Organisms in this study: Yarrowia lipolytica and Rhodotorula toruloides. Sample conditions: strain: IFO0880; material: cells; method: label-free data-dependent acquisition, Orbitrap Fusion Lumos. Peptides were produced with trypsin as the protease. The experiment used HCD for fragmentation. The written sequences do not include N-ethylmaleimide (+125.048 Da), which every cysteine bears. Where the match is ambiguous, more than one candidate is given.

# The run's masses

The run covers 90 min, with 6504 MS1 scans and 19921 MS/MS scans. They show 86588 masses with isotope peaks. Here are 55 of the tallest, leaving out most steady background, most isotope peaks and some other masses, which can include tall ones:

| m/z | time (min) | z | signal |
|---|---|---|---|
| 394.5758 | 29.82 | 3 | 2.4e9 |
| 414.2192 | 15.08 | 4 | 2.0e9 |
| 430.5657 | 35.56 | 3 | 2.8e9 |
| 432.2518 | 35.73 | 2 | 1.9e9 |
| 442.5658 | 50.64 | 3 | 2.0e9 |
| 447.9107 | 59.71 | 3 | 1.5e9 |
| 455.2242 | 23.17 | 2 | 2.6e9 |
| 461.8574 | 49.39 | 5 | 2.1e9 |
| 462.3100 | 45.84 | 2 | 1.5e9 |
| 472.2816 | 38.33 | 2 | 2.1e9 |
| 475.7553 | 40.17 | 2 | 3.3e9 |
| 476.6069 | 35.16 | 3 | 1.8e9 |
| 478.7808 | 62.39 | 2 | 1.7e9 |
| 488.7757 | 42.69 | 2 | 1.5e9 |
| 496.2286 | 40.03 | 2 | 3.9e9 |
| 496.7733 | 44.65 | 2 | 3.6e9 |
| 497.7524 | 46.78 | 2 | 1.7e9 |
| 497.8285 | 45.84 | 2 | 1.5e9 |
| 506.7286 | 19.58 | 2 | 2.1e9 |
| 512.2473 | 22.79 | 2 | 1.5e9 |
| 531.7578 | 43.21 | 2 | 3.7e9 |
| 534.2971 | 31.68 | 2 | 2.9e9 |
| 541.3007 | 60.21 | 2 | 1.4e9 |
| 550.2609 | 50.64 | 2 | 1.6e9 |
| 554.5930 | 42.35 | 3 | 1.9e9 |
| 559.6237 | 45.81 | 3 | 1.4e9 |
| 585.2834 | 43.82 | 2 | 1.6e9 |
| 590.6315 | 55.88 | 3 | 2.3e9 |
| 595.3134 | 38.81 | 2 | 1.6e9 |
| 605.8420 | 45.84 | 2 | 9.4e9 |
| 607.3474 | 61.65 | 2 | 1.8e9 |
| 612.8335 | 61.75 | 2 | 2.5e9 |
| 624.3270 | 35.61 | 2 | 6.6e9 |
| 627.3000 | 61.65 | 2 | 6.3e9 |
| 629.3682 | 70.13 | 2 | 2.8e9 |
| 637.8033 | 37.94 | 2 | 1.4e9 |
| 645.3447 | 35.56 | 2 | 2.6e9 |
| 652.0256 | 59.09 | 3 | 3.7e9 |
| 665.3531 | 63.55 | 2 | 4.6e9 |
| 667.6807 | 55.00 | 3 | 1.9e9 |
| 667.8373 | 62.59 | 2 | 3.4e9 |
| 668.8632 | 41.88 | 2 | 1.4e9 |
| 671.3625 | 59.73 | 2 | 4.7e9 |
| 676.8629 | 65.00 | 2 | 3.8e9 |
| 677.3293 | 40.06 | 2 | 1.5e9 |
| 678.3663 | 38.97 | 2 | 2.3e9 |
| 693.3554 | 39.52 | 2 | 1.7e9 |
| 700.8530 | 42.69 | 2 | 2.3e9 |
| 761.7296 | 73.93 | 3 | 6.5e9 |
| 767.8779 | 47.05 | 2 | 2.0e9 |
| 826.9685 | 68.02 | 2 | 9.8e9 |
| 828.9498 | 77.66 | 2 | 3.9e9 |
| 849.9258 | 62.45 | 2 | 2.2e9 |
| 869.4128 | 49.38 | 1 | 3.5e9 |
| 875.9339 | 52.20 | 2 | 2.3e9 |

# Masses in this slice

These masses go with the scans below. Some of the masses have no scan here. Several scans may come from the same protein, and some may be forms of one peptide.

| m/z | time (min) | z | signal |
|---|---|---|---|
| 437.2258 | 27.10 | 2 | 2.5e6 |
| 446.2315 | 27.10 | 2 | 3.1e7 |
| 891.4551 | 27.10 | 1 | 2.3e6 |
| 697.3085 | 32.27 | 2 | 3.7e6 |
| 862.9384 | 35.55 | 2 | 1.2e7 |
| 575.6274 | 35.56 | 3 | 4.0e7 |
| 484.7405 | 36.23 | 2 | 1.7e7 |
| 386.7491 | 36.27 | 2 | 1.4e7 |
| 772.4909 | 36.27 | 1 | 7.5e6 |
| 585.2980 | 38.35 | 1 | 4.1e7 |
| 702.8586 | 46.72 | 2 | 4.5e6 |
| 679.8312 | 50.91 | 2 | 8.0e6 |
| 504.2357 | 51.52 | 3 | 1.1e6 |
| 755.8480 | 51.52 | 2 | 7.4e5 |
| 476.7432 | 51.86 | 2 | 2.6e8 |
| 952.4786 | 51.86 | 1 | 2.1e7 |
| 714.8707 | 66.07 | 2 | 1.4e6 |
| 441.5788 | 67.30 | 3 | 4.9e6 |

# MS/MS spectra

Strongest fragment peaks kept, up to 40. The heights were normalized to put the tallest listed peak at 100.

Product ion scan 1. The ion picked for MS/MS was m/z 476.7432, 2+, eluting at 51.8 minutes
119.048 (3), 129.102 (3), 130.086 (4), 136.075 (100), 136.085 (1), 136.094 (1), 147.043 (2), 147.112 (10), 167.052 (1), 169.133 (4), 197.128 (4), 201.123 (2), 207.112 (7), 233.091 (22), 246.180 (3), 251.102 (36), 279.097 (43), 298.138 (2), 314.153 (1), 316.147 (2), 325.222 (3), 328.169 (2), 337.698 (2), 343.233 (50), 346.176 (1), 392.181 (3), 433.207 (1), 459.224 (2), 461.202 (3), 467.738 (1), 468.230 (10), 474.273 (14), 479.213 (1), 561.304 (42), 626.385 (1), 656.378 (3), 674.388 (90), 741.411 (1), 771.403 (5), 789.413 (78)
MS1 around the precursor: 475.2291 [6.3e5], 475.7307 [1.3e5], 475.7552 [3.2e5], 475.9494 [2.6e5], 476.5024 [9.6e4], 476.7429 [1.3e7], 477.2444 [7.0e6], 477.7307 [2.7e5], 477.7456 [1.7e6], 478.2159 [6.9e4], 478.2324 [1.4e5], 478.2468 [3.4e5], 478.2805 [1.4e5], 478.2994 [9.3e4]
Best match: YDLSMPVK
P(correct): 0.99
Protein: FAD-binding PCMH-type domain-containing protein (AAT19DRAFT_16643, A0A2T0A3Y0)
Marked peaks:
119.048 3 unassigned
129.102 3 y1-H2O
130.086 4 y1-NH3
136.075 100 Imm-Y
136.085 1 unassigned
136.094 1 unassigned
147.043 2 unassigned
147.112 10 y1
167.052 1 unassigned
169.133 4 internal-PV-CO
197.128 4 internal-PV
201.123 2 internal-LS
207.112 7 unassigned
233.091 22 unassigned
246.180 3 y2
251.102 36 a2
279.097 43 b2
298.138 2 internal-DLS-H2O
314.153 1 unassigned
316.147 2 internal-DLS
325.222 3 y3-H2O
328.169 2 internal-MPV
337.698 2 y6²⁺
343.233 50 y3
346.176 1 unassigned
392.181 3 b3
433.207 1 unassigned
459.224 2 unassigned
461.202 3 b4-H2O
467.738 1 prec-H2O²⁺
468.230 10 prec-NH3²⁺
474.273 14 y4
479.213 1 b4
561.304 42 y5
626.385 1 unassigned
656.378 3 y6-H2O
674.388 90 y6
741.411 1 unassigned
771.403 5 y7-H2O
789.413 78 y7

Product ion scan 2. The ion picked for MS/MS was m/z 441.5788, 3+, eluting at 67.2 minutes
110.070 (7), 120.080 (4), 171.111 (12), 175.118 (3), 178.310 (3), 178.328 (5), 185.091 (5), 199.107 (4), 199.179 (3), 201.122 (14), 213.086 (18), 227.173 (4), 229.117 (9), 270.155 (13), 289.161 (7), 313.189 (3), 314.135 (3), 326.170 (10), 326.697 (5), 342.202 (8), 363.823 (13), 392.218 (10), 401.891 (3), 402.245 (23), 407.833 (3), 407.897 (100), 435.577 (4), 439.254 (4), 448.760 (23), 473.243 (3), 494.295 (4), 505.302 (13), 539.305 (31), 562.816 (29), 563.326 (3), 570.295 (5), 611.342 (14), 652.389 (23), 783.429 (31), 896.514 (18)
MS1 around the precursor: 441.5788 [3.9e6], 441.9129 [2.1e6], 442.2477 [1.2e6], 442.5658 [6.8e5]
Best match: TPDILMIHLNR
P(correct): 0.99
Protein: Ubiquitin carboxyl-terminal hydrolase 16 (Rt10032_c07g3318, A0A511KFZ0)
Marked peaks:
110.070 7 Imm-H
120.080 4 unassigned
171.111 12 a2
175.118 3 y1
178.310 3 unassigned
178.328 5 unassigned
185.091 5 internal-PD-CO
199.107 4 b2
199.179 3 internal-IL-CO
201.122 14 internal-DI-CO
213.086 18 internal-PD
227.173 4 internal-IL
229.117 9 internal-DI
270.155 13 y4²⁺
289.161 7 y2
313.189 3 unassigned
314.135 3 b3
326.170 10 internal-PDI
326.697 5 y5²⁺
342.202 8 internal-DIL
363.823 13 unassigned
392.218 10 y6²⁺
401.891 3 unassigned
402.245 23 y3
407.833 3 unassigned
407.897 100 y10³⁺
435.577 4 prec-H2O³⁺
439.254 4 internal-PDIL
448.760 23 y7²⁺
473.243 3 internal-DILM
494.295 4 unassigned
505.302 13 y8²⁺
539.305 31 y4
562.816 29 y9²⁺
563.326 3 unassigned
570.295 5 internal-PDILM
611.342 14 y10²⁺
652.389 23 y5
783.429 31 y6
896.514 18 y7

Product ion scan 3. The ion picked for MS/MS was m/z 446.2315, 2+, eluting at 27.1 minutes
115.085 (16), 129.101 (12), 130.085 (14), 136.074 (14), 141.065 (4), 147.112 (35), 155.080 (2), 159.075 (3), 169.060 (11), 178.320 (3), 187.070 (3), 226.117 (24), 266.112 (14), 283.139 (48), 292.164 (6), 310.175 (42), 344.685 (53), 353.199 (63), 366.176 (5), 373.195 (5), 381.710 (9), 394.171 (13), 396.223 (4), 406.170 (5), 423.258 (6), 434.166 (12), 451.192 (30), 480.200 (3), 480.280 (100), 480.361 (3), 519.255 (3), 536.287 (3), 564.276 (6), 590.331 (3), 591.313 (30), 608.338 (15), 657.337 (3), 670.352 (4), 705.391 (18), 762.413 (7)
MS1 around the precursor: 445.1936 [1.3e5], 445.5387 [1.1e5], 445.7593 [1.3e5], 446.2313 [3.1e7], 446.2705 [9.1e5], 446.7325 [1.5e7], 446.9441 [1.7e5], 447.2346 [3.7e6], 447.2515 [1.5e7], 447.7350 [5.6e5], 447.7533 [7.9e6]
Best match: EGPQGLYK
P(correct): 0.99
Protein: RHTO0S02e04610g1_1 (RHTO0S_02e04610g, A0A061AGC0)
Marked peaks:
115.085 16 unassigned
129.101 12 y1-H2O
130.085 14 y1-NH3
136.074 14 Imm-Y
141.065 4 unassigned
147.112 35 y1
155.080 2 internal-GP
159.075 3 a2
169.060 11 b2-H2O
178.320 3 unassigned
187.070 3 b2
226.117 24 internal-PQ
266.112 14 b3-H2O
283.139 48 internal-GPQ
292.164 6 y2-H2O
310.175 42 y2
344.685 53 y6-NH3²⁺
353.199 63 y6²⁺
366.176 5 unassigned
373.195 5 y7-NH3²⁺
381.710 9 y7²⁺
394.171 13 b4-H2O
396.223 4 internal-PQGL
406.170 5 unassigned
423.258 6 y3
434.166 12 unassigned
451.192 30 b5-H2O
480.200 3 unassigned
480.280 100 y4
480.361 3 unassigned
519.255 3 unassigned
536.287 3 unassigned
564.276 6 b6-H2O
590.331 3 unassigned
591.313 30 y5-NH3
608.338 15 y5
657.337 3 unassigned
670.352 4 unassigned
705.391 18 y6
762.413 7 y7

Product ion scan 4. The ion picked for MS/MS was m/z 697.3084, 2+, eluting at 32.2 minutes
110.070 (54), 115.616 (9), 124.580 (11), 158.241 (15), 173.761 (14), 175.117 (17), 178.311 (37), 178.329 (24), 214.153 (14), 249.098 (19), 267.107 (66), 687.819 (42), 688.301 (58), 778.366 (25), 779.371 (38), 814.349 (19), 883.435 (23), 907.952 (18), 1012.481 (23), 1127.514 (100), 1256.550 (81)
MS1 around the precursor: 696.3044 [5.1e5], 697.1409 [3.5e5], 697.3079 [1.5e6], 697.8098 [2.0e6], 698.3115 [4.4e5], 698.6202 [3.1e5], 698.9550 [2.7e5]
Best match: HEDENGFYQVR
P(correct): 0.99
Protein: Transport protein particle complex subunit (FGENESH: predicted gene_3.504, A0A0K3CC45)
Marked peaks:
110.070 54 Imm-H
115.616 9 unassigned
124.580 11 unassigned
158.241 15 unassigned
173.761 14 unassigned
175.117 17 y1
178.311 37 unassigned
178.329 24 unassigned
214.153 14 unassigned
249.098 19 b2-H2O
267.107 66 b2
687.819 42 unassigned
688.301 58 prec-H2O²⁺
778.366 25 unassigned
779.371 38 unassigned
814.349 19 unassigned
883.435 23 y7
907.952 18 unassigned
1012.481 23 y8
1127.514 100 y9
1256.550 81 y10

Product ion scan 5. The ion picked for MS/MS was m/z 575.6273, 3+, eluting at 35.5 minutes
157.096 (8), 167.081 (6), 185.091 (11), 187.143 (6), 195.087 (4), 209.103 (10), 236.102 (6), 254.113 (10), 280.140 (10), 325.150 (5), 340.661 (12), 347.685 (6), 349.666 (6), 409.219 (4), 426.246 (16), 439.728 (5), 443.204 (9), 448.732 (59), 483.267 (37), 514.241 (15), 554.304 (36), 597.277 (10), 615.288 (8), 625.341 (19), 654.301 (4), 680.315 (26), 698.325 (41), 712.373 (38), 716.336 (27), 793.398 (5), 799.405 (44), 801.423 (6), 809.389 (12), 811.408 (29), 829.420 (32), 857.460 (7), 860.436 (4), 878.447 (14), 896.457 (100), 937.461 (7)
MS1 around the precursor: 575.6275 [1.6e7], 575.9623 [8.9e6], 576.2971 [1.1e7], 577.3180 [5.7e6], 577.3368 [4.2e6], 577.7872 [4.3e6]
Best match: AHAYATTLPSSAAGPGPR
P(correct): 0.99
Protein: a variant or close relative of RHTO0S08e07800g1_1 (RHTO0S_08e07800g, A0A061B1V5)
Marked peaks:
157.096 8 internal-PS-CO
167.081 6 internal-PS-H2O
185.091 11 internal-PS
187.143 6 unassigned
195.087 4 unassigned
209.103 10 b2
236.102 6 unassigned
254.113 10 unassigned
280.140 10 b3
325.150 5 unassigned
340.661 12 unassigned
347.685 6 y8-H2O²⁺
349.666 6 b7-H2O²⁺
409.219 4 y4-NH3
426.246 16 y4
439.728 5 y10-H2O²⁺
443.204 9 b4
448.732 59 y10²⁺
483.267 37 y5
514.241 15 b5
554.304 36 y6
597.277 10 b6-H2O
615.288 8 b6
625.341 19 y7
654.301 4 unassigned
680.315 26 unassigned
698.325 41 b7-H2O
712.373 38 y8
716.336 27 b7
793.398 5 unassigned
799.405 44 y9
801.423 6 a8
809.389 12 unassigned
811.408 29 b8-H2O
829.420 32 b8
857.460 7 unassigned
860.436 4 unassigned
878.447 14 y10-H2O
896.457 100 y10
937.461 7 unassigned

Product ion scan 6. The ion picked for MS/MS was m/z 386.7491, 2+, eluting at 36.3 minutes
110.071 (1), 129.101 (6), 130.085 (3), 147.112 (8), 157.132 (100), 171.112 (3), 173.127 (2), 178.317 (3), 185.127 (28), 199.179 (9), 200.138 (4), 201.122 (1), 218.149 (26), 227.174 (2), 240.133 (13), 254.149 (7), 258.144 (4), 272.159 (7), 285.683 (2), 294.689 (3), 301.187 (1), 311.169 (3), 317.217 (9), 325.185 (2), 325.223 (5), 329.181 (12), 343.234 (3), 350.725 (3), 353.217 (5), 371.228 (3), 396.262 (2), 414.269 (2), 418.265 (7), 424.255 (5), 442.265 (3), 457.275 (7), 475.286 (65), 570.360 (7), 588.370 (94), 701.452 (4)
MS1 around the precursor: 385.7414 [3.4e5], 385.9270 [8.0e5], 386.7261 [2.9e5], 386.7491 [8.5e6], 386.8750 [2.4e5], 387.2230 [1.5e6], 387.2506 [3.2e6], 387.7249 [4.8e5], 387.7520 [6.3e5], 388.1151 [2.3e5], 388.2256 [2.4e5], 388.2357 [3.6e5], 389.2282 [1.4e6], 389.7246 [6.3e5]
Best match: ALIGTVAK
P(correct): 0.98
Protein: RHTO0S02e04610g1_1 (RHTO0S_02e04610g, A0A061AGC0)
Marked peaks:
110.071 1 unassigned
129.101 6 y1-H2O
130.085 3 y1-NH3
147.112 8 y1
157.132 100 a2
171.112 3 internal-IG
173.127 2 unassigned
178.317 3 unassigned
185.127 28 b2
199.179 9 internal-LI-CO
200.138 4 y2-H2O
201.122 1 y2-NH3
218.149 26 y2
227.174 2 internal-LI
240.133 13 internal-GTV-H2O
254.149 7 internal-IGT-H2O
258.144 4 internal-GTV
272.159 7 internal-IGT
285.683 2 y6-H2O²⁺
294.689 3 y6²⁺
301.187 1 unassigned
311.169 3 unassigned
317.217 9 y3
325.185 2 unassigned
325.223 5 unassigned
329.181 12 internal-GTVA
343.234 3 unassigned
350.725 3 unassigned
353.217 5 unassigned
371.228 3 internal-IGTV
396.262 2 unassigned
414.269 2 unassigned
418.265 7 y4
424.255 5 unassigned
442.265 3 unassigned
457.275 7 y5-H2O
475.286 65 y5
570.360 7 y6-H2O
588.370 94 y6
701.452 4 y7

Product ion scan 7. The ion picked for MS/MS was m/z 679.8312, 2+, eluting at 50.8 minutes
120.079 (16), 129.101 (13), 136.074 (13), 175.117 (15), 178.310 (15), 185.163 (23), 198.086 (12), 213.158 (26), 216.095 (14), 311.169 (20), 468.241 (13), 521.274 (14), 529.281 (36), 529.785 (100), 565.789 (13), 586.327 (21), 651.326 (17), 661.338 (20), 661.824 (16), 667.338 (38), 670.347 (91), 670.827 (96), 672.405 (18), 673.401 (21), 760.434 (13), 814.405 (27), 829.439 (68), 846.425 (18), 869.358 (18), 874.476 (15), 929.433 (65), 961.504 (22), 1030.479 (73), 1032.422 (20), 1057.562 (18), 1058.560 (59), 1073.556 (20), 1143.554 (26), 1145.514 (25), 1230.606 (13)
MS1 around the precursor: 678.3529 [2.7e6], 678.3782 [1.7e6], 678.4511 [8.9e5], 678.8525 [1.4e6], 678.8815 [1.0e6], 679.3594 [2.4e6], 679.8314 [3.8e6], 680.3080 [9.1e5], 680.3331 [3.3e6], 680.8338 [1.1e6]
Best match: QSITDFAQSSFK
P(correct): 0.99
Protein: isocitrate dehydrogenase (NADP(+)) (FGENESH: predicted gene_15.66, A0A0K3CMN9)
Marked peaks:
120.079 16 Imm-F
129.101 13 y1-H2O
136.074 13 unassigned
175.117 15 unassigned
178.310 15 unassigned
185.163 23 unassigned
198.086 12 b2-H2O
213.158 26 unassigned
216.095 14 b2
311.169 20 b3-H2O
468.241 13 y4
521.274 14 unassigned
529.281 36 unassigned
529.785 100 unassigned
565.789 13 unassigned
586.327 21 unassigned
651.326 17 unassigned
661.338 20 unassigned
661.824 16 unassigned
667.338 38 y6
670.347 91 unassigned
670.827 96 prec-H2O²⁺
672.405 18 unassigned
673.401 21 unassigned
760.434 13 unassigned
814.405 27 y7
829.439 68 unassigned
846.425 18 unassigned
869.358 18 unassigned
874.476 15 unassigned
929.433 65 y8
961.504 22 unassigned
1030.479 73 y9
1032.422 20 unassigned
1057.562 18 unassigned
1058.560 59 unassigned
1073.556 20 unassigned
1143.554 26 y10
1145.514 25 unassigned
1230.606 13 y11

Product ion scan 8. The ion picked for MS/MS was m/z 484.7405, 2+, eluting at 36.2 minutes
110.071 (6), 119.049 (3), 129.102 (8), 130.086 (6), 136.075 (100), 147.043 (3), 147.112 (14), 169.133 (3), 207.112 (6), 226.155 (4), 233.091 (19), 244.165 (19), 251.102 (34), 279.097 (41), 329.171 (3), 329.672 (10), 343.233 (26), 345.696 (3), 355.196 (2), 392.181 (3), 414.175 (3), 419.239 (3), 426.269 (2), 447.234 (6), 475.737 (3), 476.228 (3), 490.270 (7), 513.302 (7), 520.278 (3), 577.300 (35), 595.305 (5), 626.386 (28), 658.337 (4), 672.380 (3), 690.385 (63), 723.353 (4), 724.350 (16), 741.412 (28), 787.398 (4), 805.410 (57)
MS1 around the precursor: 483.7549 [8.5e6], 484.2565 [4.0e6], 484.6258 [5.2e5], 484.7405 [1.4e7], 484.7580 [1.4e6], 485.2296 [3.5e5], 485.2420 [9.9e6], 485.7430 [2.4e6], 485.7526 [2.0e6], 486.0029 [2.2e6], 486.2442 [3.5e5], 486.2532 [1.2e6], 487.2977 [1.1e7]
Against scan 1, this peptide measures about 15.99 Da heavier. The peaks in common include that scan's b2, b3, y1 and y3. Moved by the same mass, divided by the ion's charge: scan 1's y4 to 490.27, y5 to 577.30, y6 to 690.39, y6²⁺ to 345.70, y7 to 805.41.
Best match: YDLSM[+15.9949]PVK
P(correct): 0.98
Protein: FAD-binding PCMH-type domain-containing protein (AAT19DRAFT_16643, A0A2T0A3Y0)
Marked peaks:
110.071 6 unassigned
119.049 3 unassigned
129.102 8 y1-H2O
130.086 6 y1-NH3
136.075 100 Imm-Y
147.043 3 unassigned
147.112 14 y1
169.133 3 unassigned
207.112 6 unassigned
226.155 4 unassigned
233.091 19 unassigned
244.165 19 unassigned
251.102 34 a2
279.097 41 b2
329.171 3 unassigned
329.672 10 unassigned
343.233 26 y3
345.696 3 y6²⁺
355.196 2 unassigned
392.181 3 b3
414.175 3 unassigned
419.239 3 unassigned
426.269 2 y4-CH4SO
447.234 6 unassigned
475.737 3 prec-H2O²⁺
476.228 3 prec-NH3²⁺
490.270 7 y4
513.302 7 y5-CH4SO
520.278 3 unassigned
577.300 35 y5
595.305 5 unassigned
626.386 28 y6-CH4SO
658.337 4 unassigned
672.380 3 y6-H2O
690.385 63 y6
723.353 4 unassigned
724.350 16 unassigned
741.412 28 y7-CH4SO
787.398 4 y7-H2O
805.410 57 y7

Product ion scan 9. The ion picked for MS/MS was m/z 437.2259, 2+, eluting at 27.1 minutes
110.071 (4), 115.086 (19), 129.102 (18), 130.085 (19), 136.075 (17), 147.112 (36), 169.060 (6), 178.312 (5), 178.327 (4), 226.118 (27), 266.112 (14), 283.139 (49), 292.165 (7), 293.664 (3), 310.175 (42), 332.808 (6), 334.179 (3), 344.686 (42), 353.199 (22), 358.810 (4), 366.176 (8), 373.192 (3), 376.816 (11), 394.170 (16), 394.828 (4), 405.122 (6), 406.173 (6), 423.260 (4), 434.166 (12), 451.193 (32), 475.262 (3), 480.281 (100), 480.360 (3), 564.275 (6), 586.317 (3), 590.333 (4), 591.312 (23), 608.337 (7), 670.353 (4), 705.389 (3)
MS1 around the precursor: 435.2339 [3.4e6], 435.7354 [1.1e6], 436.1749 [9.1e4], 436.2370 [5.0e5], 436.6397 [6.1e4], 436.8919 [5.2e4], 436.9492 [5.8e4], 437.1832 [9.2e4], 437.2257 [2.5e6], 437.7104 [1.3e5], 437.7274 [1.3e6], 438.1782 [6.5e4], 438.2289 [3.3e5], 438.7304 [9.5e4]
Against scan 3, the neutral mass is about 18.01 Da lighter. The peaks in common include scan 3's y1, y2, y3, y4, y5, y6 and y6²⁺. Moved by the same mass: that scan's b2 to 169.06.
Best match: [-18.0106]-EGPQGLYK
P(correct): 0.75
Protein: RHTO0S02e04610g1_1 (RHTO0S_02e04610g, A0A061AGC0), if the peptide is right
Marked peaks:
110.071 4 unassigned
115.086 19 unassigned
129.102 18 y1-H2O
130.085 19 y1-NH3
136.075 17 Imm-Y
147.112 36 y1
169.060 6 b2
178.312 5 unassigned
178.327 4 unassigned
226.118 27 internal-PQ
266.112 14 b3
283.139 49 internal-GPQ
292.165 7 y2-H2O
293.664 3 unassigned
310.175 42 y2
332.808 6 unassigned
334.179 3 unassigned
344.686 42 y6-NH3²⁺
353.199 22 y6²⁺
358.810 4 unassigned
366.176 8 a4
373.192 3 y7-NH3²⁺
376.816 11 unassigned
394.170 16 b4
394.828 4 unassigned
405.122 6 unassigned
406.173 6 unassigned
423.260 4 y3
434.166 12 b5-NH3
451.193 32 b5
475.262 3 unassigned
480.281 100 y4
480.360 3 unassigned
564.275 6 b6
586.317 3 unassigned
590.333 4 unassigned
591.312 23 y5-NH3
608.337 7 y5
670.353 4 unassigned
705.389 3 y6

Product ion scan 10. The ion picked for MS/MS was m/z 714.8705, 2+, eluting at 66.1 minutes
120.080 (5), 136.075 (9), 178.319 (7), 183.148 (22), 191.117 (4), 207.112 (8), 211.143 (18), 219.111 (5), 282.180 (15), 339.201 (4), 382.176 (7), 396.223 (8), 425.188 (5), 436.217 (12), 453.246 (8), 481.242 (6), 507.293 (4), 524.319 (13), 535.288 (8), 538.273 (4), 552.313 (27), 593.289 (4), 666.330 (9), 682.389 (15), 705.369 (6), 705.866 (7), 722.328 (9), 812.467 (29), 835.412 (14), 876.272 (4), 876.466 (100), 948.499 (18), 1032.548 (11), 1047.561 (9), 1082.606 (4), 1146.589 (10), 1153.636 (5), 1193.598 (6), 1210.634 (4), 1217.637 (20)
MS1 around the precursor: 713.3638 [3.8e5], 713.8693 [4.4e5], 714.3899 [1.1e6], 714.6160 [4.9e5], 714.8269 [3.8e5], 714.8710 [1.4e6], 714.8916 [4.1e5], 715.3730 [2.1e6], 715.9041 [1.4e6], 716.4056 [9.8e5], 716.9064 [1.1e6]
Best match: AFYVLIETSGSNK
P(correct): 0.99
Protein: FAD-binding PCMH-type domain-containing protein (AAT19DRAFT_16643, A0A2T0A3Y0)
Marked peaks:
120.080 5 Imm-F
136.075 9 Imm-Y
178.319 7 unassigned
183.148 22 unassigned
191.117 4 a2
207.112 8 unassigned
211.143 18 unassigned
219.111 5 b2
282.180 15 unassigned
339.201 4 unassigned
382.176 7 b3
396.223 8 unassigned
425.188 5 unassigned
436.217 12 unassigned
453.246 8 a4
481.242 6 b4
507.293 4 unassigned
524.319 13 unassigned
535.288 8 unassigned
538.273 4 unassigned
552.313 27 unassigned
593.289 4 y6
666.330 9 unassigned
682.389 15 unassigned
705.369 6 unassigned
705.866 7 prec-H2O²⁺
722.328 9 y7
812.467 29 unassigned
835.412 14 y8
876.272 4 unassigned
876.466 100 unassigned
948.499 18 y9
1032.548 11 unassigned
1047.561 9 y10
1082.606 4 unassigned
1146.589 10 unassigned
1153.636 5 unassigned
1193.598 6 y11-NH3
1210.634 4 y11
1217.637 20 unassigned

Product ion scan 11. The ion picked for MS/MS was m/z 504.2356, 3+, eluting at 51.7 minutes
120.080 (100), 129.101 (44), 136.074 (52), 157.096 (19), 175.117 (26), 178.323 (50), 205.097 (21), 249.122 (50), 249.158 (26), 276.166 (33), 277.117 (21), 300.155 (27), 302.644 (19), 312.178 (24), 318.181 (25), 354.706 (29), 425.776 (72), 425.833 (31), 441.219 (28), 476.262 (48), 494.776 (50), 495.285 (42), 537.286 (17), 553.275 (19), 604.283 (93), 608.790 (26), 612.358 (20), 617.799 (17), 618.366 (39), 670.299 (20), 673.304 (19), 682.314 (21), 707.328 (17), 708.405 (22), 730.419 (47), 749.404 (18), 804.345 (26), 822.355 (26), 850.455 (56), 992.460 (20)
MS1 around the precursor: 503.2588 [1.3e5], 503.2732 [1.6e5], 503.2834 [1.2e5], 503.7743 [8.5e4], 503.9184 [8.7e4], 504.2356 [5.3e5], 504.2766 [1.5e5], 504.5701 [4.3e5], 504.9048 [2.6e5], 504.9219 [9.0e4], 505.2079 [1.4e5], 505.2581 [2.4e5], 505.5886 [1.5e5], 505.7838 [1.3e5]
Best match: FEELGIW[+31.9898]YEHR
P(correct): 0.90
Protein: isocitrate dehydrogenase (NADP(+)) (FGENESH: predicted gene_15.66, A0A0K3CMN9)
Marked peaks:
120.080 100 Imm-F
129.101 44 unassigned
136.074 52 Imm-Y
157.096 19 unassigned
175.117 26 y1
178.323 50 unassigned
205.097 21 unassigned
249.122 50 a2
249.158 26 unassigned
276.166 33 unassigned
277.117 21 b2
300.155 27 internal-ELG
302.644 19 y4²⁺
312.178 24 y2
318.181 25 unassigned
354.706 29 unassigned
425.776 72 unassigned
425.833 31 unassigned
441.219 28 y3
476.262 48 unassigned
494.776 50 unassigned
495.285 42 unassigned
537.286 17 unassigned
553.275 19 y8²⁺
604.283 93 y4
608.790 26 y9-H2O²⁺
612.358 20 unassigned
617.799 17 y9²⁺
618.366 39 unassigned
670.299 20 unassigned
673.304 19 y10-H2O²⁺
682.314 21 y10²⁺
707.328 17 unassigned
708.405 22 unassigned
730.419 47 unassigned
749.404 18 unassigned
804.345 26 y5-H2O
822.355 26 y5
850.455 56 unassigned
992.460 20 y7

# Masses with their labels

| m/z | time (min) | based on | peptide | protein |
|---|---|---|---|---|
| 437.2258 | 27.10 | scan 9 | [-18.0106]-EGPQGLYK (uncertain) | RHTO0S02e04610g1_1 (A0A061AGC0), if the peptide is right |
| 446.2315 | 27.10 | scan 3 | EGPQGLYK | RHTO0S02e04610g1_1 (A0A061AGC0) |
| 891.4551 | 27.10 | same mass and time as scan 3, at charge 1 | EGPQGLYK | RHTO0S02e04610g1_1 (A0A061AGC0) |
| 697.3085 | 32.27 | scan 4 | HEDENGFYQVR | Transport protein particle complex subunit (A0A0K3CC45) |
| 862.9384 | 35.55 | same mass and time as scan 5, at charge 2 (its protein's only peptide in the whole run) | AHAYATTLPSSAAGPGPR | a variant or close relative of RHTO0S08e07800g1_1 (A0A061B1V5) (rests on one peptide) |
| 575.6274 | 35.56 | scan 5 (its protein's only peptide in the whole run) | AHAYATTLPSSAAGPGPR | a variant or close relative of RHTO0S08e07800g1_1 (A0A061B1V5) (rests on one peptide) |
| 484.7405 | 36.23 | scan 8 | YDLSM[+15.9949]PVK | FAD-binding PCMH-type domain-containing protein (A0A2T0A3Y0) |
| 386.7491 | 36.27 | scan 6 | ALIGTVAK | RHTO0S02e04610g1_1 (A0A061AGC0) |
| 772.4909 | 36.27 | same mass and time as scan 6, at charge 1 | ALIGTVAK | RHTO0S02e04610g1_1 (A0A061AGC0) |
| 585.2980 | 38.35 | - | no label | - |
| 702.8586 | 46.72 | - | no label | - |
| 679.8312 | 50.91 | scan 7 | QSITDFAQSSFK | isocitrate dehydrogenase (NADP(+)) (A0A0K3CMN9) |
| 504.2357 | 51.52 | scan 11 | FEELGIW[+31.9898]YEHR | isocitrate dehydrogenase (NADP(+)) (A0A0K3CMN9) |
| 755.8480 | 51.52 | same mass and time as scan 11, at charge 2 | FEELGIW[+31.9898]YEHR | isocitrate dehydrogenase (NADP(+)) (A0A0K3CMN9) |
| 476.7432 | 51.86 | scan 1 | YDLSMPVK | FAD-binding PCMH-type domain-containing protein (A0A2T0A3Y0) |
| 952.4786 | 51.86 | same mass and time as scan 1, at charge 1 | YDLSMPVK | FAD-binding PCMH-type domain-containing protein (A0A2T0A3Y0) |
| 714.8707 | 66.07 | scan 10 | AFYVLIETSGSNK | FAD-binding PCMH-type domain-containing protein (A0A2T0A3Y0) |
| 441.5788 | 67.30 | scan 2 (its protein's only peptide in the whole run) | TPDILMIHLNR | Ubiquitin carboxyl-terminal hydrolase 16 (A0A511KFZ0) (rests on one peptide) |

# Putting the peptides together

- Scans 1, 8 and 10: 2 peptides of FAD-binding PCMH-type domain-containing protein (AAT19DRAFT_16643, A0A2T0A3Y0). These scans cover residues 379-391 and 446-453 of its 588 residues.
- Scans 3 and 6: 2 peptides of RHTO0S02e04610g1_1 (RHTO0S_02e04610g, A0A061AGC0). These scans cover residues 273-280 and 310-317 of its 322 residues. Scan 9 may belong here too.
- Scans 7 and 11: 2 peptides of isocitrate dehydrogenase (NADP(+)) (FGENESH: predicted gene_15.66, A0A0K3CMN9). These scans cover residues 293-304 and 345-355 of its 522 residues.